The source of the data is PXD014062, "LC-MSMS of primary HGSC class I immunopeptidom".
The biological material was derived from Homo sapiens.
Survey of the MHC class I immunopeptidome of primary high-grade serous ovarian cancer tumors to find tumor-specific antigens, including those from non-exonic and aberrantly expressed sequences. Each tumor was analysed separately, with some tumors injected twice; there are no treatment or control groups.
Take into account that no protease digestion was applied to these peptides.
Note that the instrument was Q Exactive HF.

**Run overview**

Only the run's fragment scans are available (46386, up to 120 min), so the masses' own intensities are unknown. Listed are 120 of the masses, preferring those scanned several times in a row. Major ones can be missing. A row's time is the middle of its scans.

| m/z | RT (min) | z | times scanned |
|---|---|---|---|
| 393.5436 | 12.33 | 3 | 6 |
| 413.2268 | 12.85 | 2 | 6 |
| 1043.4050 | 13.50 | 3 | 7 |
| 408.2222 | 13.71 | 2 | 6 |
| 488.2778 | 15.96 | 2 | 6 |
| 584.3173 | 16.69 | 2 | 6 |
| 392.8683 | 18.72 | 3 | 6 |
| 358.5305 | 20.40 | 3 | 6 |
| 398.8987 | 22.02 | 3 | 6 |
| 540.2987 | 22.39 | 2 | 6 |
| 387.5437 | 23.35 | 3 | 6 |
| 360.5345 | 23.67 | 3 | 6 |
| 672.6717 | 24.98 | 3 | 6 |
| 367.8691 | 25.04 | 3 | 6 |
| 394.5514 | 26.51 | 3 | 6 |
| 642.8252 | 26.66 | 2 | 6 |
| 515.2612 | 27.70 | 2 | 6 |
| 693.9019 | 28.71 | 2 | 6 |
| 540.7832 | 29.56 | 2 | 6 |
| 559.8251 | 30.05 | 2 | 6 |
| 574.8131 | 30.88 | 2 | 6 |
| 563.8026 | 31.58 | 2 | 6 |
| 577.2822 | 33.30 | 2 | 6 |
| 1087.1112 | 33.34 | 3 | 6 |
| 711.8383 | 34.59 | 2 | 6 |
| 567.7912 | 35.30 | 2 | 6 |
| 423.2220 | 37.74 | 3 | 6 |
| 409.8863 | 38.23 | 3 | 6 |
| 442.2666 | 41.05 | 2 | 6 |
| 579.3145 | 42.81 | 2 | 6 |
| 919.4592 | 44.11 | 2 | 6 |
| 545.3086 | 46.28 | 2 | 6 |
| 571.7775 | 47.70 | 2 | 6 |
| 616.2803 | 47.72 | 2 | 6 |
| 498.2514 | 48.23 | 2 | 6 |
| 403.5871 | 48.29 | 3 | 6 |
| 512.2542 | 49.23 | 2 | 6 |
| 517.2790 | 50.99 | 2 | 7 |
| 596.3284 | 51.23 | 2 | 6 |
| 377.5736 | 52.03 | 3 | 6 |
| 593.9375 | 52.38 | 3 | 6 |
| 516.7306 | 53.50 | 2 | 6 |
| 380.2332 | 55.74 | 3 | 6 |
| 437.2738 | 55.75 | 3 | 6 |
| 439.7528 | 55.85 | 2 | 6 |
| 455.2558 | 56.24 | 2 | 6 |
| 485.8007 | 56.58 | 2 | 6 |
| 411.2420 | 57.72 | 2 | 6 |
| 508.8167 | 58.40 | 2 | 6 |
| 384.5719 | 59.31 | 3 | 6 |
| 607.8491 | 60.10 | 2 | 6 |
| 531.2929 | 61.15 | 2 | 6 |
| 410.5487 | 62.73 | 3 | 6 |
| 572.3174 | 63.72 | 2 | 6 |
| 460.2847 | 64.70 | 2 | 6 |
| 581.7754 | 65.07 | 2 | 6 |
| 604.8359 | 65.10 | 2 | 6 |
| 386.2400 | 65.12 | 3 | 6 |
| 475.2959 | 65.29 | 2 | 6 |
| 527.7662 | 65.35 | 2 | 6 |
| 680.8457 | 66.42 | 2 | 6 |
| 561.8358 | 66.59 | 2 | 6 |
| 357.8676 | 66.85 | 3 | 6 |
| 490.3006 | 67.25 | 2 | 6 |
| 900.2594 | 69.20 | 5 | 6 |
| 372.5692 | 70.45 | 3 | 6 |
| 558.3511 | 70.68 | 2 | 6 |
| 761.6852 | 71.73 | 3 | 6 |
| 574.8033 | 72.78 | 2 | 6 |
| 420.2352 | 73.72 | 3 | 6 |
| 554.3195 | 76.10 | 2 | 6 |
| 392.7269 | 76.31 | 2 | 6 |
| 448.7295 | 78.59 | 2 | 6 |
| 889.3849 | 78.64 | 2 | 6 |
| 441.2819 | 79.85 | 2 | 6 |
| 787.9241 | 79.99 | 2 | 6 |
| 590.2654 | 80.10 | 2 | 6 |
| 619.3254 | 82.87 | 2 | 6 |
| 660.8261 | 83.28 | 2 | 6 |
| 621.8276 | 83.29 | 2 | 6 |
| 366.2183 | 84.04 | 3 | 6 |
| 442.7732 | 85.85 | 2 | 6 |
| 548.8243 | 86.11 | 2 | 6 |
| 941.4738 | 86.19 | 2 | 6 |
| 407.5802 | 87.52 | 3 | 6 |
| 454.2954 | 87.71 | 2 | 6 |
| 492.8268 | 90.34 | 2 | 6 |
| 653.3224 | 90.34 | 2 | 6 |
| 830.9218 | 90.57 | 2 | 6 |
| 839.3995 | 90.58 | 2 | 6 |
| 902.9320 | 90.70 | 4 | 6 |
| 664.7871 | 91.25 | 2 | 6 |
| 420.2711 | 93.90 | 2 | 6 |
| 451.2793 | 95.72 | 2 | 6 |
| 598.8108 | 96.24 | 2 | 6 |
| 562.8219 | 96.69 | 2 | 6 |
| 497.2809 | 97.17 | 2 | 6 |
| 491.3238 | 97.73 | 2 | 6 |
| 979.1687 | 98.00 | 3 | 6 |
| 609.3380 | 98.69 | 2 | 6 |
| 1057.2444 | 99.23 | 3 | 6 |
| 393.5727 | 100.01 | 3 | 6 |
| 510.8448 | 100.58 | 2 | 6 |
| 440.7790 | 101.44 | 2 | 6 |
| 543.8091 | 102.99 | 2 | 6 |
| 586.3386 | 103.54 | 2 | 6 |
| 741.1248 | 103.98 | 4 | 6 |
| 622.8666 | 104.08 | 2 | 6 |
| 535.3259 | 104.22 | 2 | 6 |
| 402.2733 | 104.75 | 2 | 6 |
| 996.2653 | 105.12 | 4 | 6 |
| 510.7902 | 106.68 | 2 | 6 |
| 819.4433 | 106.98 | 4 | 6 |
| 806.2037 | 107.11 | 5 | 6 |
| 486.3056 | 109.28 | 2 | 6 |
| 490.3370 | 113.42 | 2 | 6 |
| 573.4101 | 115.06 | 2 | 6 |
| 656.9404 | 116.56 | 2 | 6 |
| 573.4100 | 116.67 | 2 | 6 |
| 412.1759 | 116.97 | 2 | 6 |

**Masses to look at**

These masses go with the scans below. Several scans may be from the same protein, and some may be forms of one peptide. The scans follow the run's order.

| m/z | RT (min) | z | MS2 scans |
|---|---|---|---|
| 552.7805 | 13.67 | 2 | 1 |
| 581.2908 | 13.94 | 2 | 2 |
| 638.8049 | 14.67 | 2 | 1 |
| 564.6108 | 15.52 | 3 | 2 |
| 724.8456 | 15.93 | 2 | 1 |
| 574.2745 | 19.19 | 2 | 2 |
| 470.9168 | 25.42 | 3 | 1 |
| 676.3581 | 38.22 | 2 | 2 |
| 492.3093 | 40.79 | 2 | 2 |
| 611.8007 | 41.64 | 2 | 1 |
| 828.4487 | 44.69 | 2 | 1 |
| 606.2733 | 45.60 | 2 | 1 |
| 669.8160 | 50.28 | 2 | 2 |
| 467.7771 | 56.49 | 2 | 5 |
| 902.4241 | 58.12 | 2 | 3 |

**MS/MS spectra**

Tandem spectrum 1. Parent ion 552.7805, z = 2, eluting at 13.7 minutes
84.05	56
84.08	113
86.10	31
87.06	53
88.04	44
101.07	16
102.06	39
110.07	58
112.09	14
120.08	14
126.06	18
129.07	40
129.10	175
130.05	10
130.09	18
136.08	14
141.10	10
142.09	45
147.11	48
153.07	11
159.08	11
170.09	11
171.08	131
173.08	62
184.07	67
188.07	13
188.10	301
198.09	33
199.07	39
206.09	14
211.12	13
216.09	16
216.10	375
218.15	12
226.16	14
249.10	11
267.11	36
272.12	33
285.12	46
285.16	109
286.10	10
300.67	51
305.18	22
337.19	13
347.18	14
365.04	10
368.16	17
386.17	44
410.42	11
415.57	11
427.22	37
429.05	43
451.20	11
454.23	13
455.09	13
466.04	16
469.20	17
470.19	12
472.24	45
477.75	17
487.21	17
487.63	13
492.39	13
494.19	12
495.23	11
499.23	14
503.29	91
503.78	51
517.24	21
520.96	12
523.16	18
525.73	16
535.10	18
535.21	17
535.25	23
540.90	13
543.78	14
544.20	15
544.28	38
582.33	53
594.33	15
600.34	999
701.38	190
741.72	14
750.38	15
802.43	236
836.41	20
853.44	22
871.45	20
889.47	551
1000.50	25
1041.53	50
Candidate sequences:
* NTSTTPPTSAK, probability 0.99
From: Cullin-4B (CUL4B, Q13620)
Annotation: 84.08 -> immonium K-NH3, 87.06 -> a1, 129.10 -> y1-H2O, 130.09 -> y1-NH3, 147.11 -> y1, 159.08 -> SA internal, 188.10 -> a2, 198.09 -> b2-H2O, 199.07 -> b2-NH3, 216.10 -> b2, 218.15 -> y2, 285.12 -> b3-H2O, 286.10 -> b3-NH3, 300.67 -> y6++, 305.18 -> y3, 386.17 -> b4-H2O, 454.23 -> PPTSA internal, 487.21 -> b5-H2O, 503.29 -> y5, 543.78 -> prec-H2O++, 582.33 -> y6-H2O, 600.34 -> y6, 701.38 -> y7, 802.43 -> y8, 871.45 -> y9-H2O, 889.47 -> y9

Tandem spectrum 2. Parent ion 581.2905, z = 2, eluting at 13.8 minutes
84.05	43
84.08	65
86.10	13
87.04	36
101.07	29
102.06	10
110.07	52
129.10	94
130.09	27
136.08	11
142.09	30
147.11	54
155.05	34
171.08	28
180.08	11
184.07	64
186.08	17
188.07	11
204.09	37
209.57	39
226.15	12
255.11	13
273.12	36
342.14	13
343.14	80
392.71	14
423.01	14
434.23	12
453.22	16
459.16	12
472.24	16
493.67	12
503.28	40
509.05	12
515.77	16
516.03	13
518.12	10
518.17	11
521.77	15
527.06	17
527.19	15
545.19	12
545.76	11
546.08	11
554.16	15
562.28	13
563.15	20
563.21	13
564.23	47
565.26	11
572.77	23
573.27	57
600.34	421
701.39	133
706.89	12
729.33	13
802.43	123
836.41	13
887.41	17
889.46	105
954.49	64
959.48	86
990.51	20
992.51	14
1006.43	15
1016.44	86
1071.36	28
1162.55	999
Relative to scan 1, this peptide measures about 57.02 Da heavier. Shared peaks include that scan's y1, y5, y6, y7, y8 and y9. Moved by the same mass: that scan's b2 to 273.12 (b3 here).
Candidate sequences:
* GNTSTTPPTSAK, probability 0.99
From: Cullin-4B (CUL4B, Q13620)
Annotation: 84.08 -> immonium K-NH3, 129.10 -> y1-H2O, 130.09 -> y1-NH3, 147.11 -> y1, 155.05 -> b2-NH3, 255.11 -> b3-H2O, 273.12 -> b3, 342.14 -> b4-H2O, 392.71 -> y8-H2O++, 503.28 -> y5, 600.34 -> y6, 701.39 -> y7, 802.43 -> y8, 889.46 -> y9, 990.51 -> y10
Probable co-eluting peptide: RSMPEQTGEK, charge 2, m/z 581.78; its peaks: 434.23 -> y4, 562.28 -> y5, 729.33 -> b6, 887.41 -> b8, 1016.44 -> b9

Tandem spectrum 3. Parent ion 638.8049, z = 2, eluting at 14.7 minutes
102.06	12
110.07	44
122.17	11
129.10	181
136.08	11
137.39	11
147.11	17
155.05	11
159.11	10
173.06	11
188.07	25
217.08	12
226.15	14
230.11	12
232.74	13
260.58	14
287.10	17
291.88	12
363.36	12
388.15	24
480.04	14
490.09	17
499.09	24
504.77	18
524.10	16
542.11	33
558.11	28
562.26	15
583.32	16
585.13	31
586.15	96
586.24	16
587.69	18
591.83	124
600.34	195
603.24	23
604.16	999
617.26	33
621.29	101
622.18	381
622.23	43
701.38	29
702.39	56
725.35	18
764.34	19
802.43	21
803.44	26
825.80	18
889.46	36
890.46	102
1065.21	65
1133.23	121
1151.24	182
Compared with scan 2, the neutral mass is about 115.03 Da heavier. Recurring here: that scan's y1, y6, y7, y8 and y9. Moved by the same mass: scan 2's b3 to 388.15 (b4 here).
Candidate sequences:
* DGNTSTTPPTSAK, probability 0.90
From: Cullin-4B (CUL4B, Q13620)
Annotation: 129.10 -> y1-H2O, 147.11 -> y1, 155.05 -> b2-H2O, 173.06 -> b2, 287.10 -> b3, 388.15 -> b4, 600.34 -> y6, 701.38 -> y7, 802.43 -> y8, 889.46 -> y9

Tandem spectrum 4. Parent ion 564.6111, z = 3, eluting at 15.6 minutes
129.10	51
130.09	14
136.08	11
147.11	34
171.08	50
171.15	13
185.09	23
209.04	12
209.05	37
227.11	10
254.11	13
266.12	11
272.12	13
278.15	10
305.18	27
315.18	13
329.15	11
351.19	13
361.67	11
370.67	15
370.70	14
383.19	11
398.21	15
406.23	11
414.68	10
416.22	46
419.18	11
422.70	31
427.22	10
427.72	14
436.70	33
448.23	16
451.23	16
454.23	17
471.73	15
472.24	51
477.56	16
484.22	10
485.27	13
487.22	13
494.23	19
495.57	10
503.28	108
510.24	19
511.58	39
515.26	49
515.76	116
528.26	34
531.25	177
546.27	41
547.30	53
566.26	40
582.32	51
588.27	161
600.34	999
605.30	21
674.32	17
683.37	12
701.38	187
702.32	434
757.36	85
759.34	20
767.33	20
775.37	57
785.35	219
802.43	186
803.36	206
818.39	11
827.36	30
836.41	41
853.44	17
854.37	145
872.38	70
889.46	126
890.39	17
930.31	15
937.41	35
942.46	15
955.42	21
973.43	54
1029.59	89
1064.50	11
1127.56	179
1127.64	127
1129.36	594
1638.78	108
Compared with scan 3, this peptide measures about 415.22 Da heavier. The peaks in common include scan 3's y1, y6, y7, y8 and y9. Moved by the same mass: scan 3's b2 to 588.27 (b6 here), b3 to 702.32 (b7 here), b4 to 803.36 (b8 here).
Candidate sequences:
* RSATDGNTSTTPPTSAK, probability 0.99
From: Cullin-4B (CUL4B, Q13620)
Annotation: 129.10 -> y1-H2O, 130.09 -> y1-NH3, 147.11 -> y1, 227.11 -> b2-NH3, 305.18 -> y3, 315.18 -> b3, 351.19 -> y7++, 383.19 -> PPTS internal, 398.21 -> b4-H2O, 406.23 -> y4, 416.22 -> b4, 436.70 -> b9-H2O++, 454.23 -> PPTSA internal, 485.27 -> y5-H2O, 487.22 -> b10-H2O++, 503.28 -> y5, 531.25 -> b5, 582.32 -> y6-H2O, 588.27 -> b6, 600.34 -> y6, 674.32 -> a7, 683.37 -> y7-H2O, 701.38 -> y7, 702.32 -> b7, 775.37 -> a8, 785.35 -> b8-H2O, 802.43 -> y8, 803.36 -> b8, 872.38 -> b9-H2O, 889.46 -> y9, 890.39 -> b9, 973.43 -> b10-H2O

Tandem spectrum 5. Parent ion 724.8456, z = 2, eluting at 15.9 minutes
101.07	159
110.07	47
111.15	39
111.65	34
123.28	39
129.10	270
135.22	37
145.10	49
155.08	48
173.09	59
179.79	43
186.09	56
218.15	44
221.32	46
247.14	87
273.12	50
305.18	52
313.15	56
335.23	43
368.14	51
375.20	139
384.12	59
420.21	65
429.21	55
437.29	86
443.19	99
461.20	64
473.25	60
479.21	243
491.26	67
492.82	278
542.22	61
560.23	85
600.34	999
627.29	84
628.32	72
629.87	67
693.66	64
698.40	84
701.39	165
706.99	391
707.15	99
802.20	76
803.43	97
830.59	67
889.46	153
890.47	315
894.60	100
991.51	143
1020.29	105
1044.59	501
Relative to scan 3, this peptide measures about 172.08 Da heavier. Shared peaks include that scan's y6, y7 and y9. Shifted by that mass: scan 3's b4 to 560.23 (b6 here).
Candidate sequences:
* ATDGNTSTTPPTSAK, probability 0.90
From: Cullin-4B (CUL4B, Q13620)
Annotation: 129.10 -> y1-H2O, 145.10 -> a2, 155.08 -> b2-H2O, 173.09 -> b2, 218.15 -> y2, 273.12 -> GNT internal, 305.18 -> y3, 542.22 -> b6-H2O, 560.23 -> b6, 600.34 -> y6, 701.39 -> y7, 889.46 -> y9

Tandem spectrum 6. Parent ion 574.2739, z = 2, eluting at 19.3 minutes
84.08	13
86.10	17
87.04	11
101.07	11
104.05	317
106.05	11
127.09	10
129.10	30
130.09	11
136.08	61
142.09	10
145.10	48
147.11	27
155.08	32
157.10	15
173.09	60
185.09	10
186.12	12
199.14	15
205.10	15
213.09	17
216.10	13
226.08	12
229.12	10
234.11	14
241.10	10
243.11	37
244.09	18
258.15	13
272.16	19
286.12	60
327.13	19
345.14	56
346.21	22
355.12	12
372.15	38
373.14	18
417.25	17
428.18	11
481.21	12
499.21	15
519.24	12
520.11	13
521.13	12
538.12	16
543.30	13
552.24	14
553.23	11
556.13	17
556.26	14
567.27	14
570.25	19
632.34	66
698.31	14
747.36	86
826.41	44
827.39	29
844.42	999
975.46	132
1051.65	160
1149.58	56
Candidate sequences:
* ATMPDNTAAQK, probability 0.99
From: Myosin-14 (MYH14, Q7Z406)
Annotation: 84.08 -> immonium K-NH3, 101.07 -> immonium Q, 104.05 -> immonium M, 129.10 -> y1-H2O, 130.09 -> y1-NH3, 145.10 -> a2, 147.11 -> y1, 155.08 -> b2-H2O, 173.09 -> b2, 185.09 -> PD-CO internal, 213.09 -> PD internal, 216.10 -> NT internal, 258.15 -> y2-NH3, 286.12 -> b3-H2O, 327.13 -> PDN internal, 346.21 -> y3, 417.25 -> y4, 428.18 -> PDNT internal, 499.21 -> PDNTA internal, 570.25 -> PDNTAA internal, 632.34 -> y6, 747.36 -> y7, 826.41 -> y8-H2O, 827.39 -> y8-NH3, 844.42 -> y8, 975.46 -> y9

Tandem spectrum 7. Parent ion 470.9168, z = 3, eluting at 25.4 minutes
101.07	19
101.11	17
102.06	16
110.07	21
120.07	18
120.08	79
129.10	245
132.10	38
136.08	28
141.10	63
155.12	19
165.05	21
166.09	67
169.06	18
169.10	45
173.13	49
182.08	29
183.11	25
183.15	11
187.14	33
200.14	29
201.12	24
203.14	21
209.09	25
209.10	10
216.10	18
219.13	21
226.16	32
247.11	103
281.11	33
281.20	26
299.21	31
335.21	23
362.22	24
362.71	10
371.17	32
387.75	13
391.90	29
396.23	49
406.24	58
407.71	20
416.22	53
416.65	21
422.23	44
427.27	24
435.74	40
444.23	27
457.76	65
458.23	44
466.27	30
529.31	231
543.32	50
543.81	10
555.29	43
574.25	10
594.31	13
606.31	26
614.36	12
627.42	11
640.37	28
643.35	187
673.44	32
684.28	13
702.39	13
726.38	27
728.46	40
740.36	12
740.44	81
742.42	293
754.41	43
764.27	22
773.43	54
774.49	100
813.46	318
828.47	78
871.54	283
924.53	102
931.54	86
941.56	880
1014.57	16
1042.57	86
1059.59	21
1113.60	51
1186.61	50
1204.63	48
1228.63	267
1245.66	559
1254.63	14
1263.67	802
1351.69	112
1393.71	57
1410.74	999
Candidate sequences:
* RPRHLRDQADF, probability 0.99
From: Myosin-14 (MYH14, Q7Z406)
Annotation: 101.07 -> immonium Q, 110.07 -> immonium H, 120.08 -> immonium F, 166.09 -> y1, 281.11 -> y2, 457.76 -> b7-NH3++, 466.27 -> b7++, 529.31 -> b4-H2O, 931.54 -> b7, 1042.57 -> b8-NH3, 1059.59 -> b8, 1113.60 -> b9-NH3, 1228.63 -> b10-NH3, 1245.66 -> b10, 1254.63 -> y10, 1410.74 -> prec
Probable co-eluting peptide: KAVNPGRSL, charge 2, m/z 471.28; its peaks: 132.10 -> y1, 200.14 -> b2, 219.13 -> y2, 299.21 -> b3, 643.35 -> y6, 742.42 -> y7, 813.46 -> y8

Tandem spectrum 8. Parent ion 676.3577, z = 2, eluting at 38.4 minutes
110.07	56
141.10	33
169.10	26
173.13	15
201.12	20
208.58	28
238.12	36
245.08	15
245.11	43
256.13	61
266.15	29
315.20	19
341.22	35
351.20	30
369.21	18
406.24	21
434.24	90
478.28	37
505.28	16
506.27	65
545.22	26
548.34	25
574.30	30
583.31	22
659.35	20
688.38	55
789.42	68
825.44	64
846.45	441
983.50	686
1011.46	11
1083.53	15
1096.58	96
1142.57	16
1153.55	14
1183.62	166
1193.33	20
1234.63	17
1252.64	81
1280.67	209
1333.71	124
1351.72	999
Candidate sequences:
* APSIHGHDYVKK, probability 0.99
From: DNA replication licensing factor MCM3 (MCM3, P25205)
Annotation: 110.07 -> immonium H, 141.10 -> a2, 169.10 -> b2, 173.13 -> SI-CO internal, 201.12 -> SI internal, 238.12 -> b3-H2O, 256.13 -> b3, 341.22 -> a4, 351.20 -> b4-H2O, 369.21 -> b4, 478.28 -> a5, 506.27 -> b5, 583.31 -> y10-H2O++, 789.42 -> y6, 846.45 -> y7, 983.50 -> y8, 1096.58 -> y9, 1183.62 -> y10, 1280.67 -> y11, 1351.72 -> prec

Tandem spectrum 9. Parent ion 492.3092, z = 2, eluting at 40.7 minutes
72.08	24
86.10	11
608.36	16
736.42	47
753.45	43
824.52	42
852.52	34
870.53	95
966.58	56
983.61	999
Candidate sequences:
* RVRGGVQVL, probability 0.90
From: Cullin-4B (CUL4B, Q13620)
Annotation: 72.08 -> immonium V, 86.10 -> immonium L/I, 608.36 -> b6-NH3, 736.42 -> b7-NH3, 753.45 -> b7, 824.52 -> a8, 852.52 -> b8, 983.61 -> prec

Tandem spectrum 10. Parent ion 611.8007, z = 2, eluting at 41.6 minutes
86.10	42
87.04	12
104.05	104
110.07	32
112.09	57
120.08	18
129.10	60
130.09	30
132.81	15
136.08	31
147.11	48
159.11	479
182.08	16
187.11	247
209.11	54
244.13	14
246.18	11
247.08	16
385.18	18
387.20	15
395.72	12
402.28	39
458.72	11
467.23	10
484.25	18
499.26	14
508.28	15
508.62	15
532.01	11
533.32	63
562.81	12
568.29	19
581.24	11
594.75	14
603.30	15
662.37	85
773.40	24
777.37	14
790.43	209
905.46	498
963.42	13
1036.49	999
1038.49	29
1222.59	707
Candidate sequences:
* SVMDQEMRVK, probability 0.99
From: Mitotic spindle assembly checkpoint protein MAD1 (MAD1L1, Q9Y6D9)
Annotation: 104.05 -> immonium M, 112.09 -> immonium R-NH3, 129.10 -> y1-H2O, 130.09 -> y1-NH3, 147.11 -> y1, 159.11 -> a2, 187.11 -> b2, 246.18 -> y2, 247.08 -> MD internal, 387.20 -> y6-NH3++, 395.72 -> y6++, 402.28 -> y3, 533.32 -> y4, 568.29 -> y9++, 662.37 -> y5, 773.40 -> y6-NH3, 790.43 -> y6, 905.46 -> y7, 1036.49 -> y8, 1222.59 -> prec

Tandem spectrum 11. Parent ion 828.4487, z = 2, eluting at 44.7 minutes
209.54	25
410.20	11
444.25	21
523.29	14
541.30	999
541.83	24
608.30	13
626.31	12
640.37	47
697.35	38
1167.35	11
Candidate sequences:
* KNFHLNVYVPPSIE-[Amidated], probability 0.60
From: Hemicentin-1 (HMCN1, Q96RW7), if the peptide is right
Annotation: 444.25 -> y4, 523.29 -> y5-H2O, 541.30 -> y5, 640.37 -> b5

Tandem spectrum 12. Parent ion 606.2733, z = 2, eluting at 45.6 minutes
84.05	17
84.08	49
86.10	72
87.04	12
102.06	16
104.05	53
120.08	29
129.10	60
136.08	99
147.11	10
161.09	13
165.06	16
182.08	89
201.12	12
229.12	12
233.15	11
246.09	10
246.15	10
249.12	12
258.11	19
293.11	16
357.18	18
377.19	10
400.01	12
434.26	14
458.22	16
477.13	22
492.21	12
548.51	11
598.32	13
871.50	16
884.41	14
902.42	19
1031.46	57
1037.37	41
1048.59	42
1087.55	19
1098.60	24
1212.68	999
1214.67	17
Candidate sequences: unknown

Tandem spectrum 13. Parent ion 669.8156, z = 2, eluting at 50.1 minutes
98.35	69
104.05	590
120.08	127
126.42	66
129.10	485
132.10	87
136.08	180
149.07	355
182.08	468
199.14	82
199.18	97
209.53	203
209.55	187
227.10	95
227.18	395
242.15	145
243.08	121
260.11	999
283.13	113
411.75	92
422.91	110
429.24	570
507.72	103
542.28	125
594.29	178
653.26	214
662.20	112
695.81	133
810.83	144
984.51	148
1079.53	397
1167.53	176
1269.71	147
Candidate sequences:
* MQVEEKPDVTY, probability 0.90
From: 26S proteasome regulatory subunit 7 (PSMC2, P35998)
Annotation: 104.05 -> immonium M, 136.08 -> immonium Y, 182.08 -> y1, 243.08 -> b2-NH3, 260.11 -> b2, 283.13 -> y2, 1079.53 -> y9

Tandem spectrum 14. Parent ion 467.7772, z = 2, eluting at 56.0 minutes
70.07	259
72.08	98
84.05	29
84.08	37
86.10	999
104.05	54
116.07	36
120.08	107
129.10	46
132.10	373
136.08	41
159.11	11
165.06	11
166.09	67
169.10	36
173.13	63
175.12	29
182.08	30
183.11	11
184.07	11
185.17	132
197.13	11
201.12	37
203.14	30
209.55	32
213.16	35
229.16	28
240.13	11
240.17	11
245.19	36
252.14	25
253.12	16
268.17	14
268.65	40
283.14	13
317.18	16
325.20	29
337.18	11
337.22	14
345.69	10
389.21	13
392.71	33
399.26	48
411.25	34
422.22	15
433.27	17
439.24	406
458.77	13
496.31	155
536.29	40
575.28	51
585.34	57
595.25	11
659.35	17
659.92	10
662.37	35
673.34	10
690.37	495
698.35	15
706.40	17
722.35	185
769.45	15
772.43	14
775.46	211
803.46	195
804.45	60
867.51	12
Candidate sequences:
* RPANPPGLL, probability 0.99
From: Myosin-14 (MYH14, Q7Z406)
Annotation: 70.07 -> immonium P, 86.10 -> immonium L/I, 132.10 -> y1, 169.10 -> PA internal, 245.19 -> y2, 252.14 -> PPG internal, 268.17 -> PGL internal, 268.65 -> b5++, 283.14 -> PAN internal, 317.18 -> b6++, 325.20 -> b3, 337.18 -> b7-NH3++, 345.69 -> b7++, 399.26 -> y4, 411.25 -> a4, 422.22 -> b4-NH3, 439.24 -> b4, 458.77 -> prec-H2O++, 496.31 -> y5, 536.29 -> b5, 662.37 -> a7, 673.34 -> b7-NH3, 690.37 -> b7, 775.46 -> a8, 803.46 -> b8

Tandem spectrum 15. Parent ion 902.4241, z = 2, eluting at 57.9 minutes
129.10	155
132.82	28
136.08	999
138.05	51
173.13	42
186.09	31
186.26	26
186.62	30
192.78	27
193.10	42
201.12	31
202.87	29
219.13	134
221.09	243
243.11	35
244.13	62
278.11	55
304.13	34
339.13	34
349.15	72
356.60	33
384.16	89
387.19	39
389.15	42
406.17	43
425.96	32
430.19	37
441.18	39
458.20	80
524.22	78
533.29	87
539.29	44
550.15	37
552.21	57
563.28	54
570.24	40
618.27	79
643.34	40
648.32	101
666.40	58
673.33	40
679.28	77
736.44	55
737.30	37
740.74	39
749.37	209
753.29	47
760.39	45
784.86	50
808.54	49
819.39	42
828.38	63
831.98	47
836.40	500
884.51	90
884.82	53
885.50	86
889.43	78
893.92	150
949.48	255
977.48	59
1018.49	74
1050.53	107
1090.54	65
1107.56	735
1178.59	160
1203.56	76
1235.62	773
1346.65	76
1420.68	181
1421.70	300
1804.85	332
Candidate sequences:
* YGYGQGAGTLSTDKGESL, probability 0.99
From: Cysteine and glycine-rich protein 1 (CSRP1, P21291)
Annotation: 136.08 -> immonium Y, 186.09 -> GQ internal, 193.10 -> a2, 201.12 -> y2-H2O, 219.13 -> y2, 221.09 -> b2, 243.11 -> GQG internal, 244.13 -> DK internal, 278.11 -> GYG internal, 349.15 -> YGQ internal, 384.16 -> b3, 387.19 -> y4-H2O, 406.17 -> GYGQ internal, 430.19 -> DKGE internal, 441.18 -> b4, 533.29 -> y5, 552.21 -> b5-NH3, 648.32 -> y6, 673.33 -> y14-H2O++, 679.28 -> b7-H2O, 749.37 -> y7, 836.40 -> y8, 893.92 -> prec-NH3++, 949.48 -> y9, 1050.53 -> y10, 1090.54 -> y11-NH3, 1107.56 -> y11, 1178.59 -> y12, 1235.62 -> y13, 1346.65 -> y14-NH3, 1420.68 -> y15, 1421.70 -> y15 13C

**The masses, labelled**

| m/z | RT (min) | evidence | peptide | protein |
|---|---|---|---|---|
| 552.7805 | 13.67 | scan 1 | NTSTTPPTSAK | CUL4B |
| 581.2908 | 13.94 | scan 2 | GNTSTTPPTSAK | CUL4B |
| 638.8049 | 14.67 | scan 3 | DGNTSTTPPTSAK | CUL4B |
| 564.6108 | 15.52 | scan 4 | RSATDGNTSTTPPTSAK | CUL4B |
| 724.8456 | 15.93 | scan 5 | ATDGNTSTTPPTSAK | CUL4B |
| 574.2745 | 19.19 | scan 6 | ATMPDNTAAQK | MYH14 |
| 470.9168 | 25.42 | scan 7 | RPRHLRDQADF | MYH14 |
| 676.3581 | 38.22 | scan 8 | APSIHGHDYVKK | MCM3 |
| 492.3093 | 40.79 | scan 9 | RVRGGVQVL | CUL4B |
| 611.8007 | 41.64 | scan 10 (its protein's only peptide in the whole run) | SVMDQEMRVK | MAD1L1 (rests on one peptide) |
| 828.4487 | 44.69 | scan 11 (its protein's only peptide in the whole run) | KNFHLNVYVPPSIE-[Amidated] (uncertain) | HMCN1, if the peptide is right (rests on one peptide) |
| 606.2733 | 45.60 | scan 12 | unassigned | - |
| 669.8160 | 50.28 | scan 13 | MQVEEKPDVTY | PSMC2 |
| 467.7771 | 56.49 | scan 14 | RPANPPGLL | MYH14 |
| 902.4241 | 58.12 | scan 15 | YGYGQGAGTLSTDKGESL | CSRP1 |

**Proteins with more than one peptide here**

- Scans 1, 2, 3, 4, 5 and 9: 6 peptides of Cullin-4B (CUL4B, Q13620). These scans cover residues 39-55 and 482-490 of its 913 residues.
- Scans 6, 7 and 14: 3 peptides of Myosin-14 (MYH14, Q7Z406). These scans cover residues 389-399, 543-551 and 584-594 of its 1995 residues.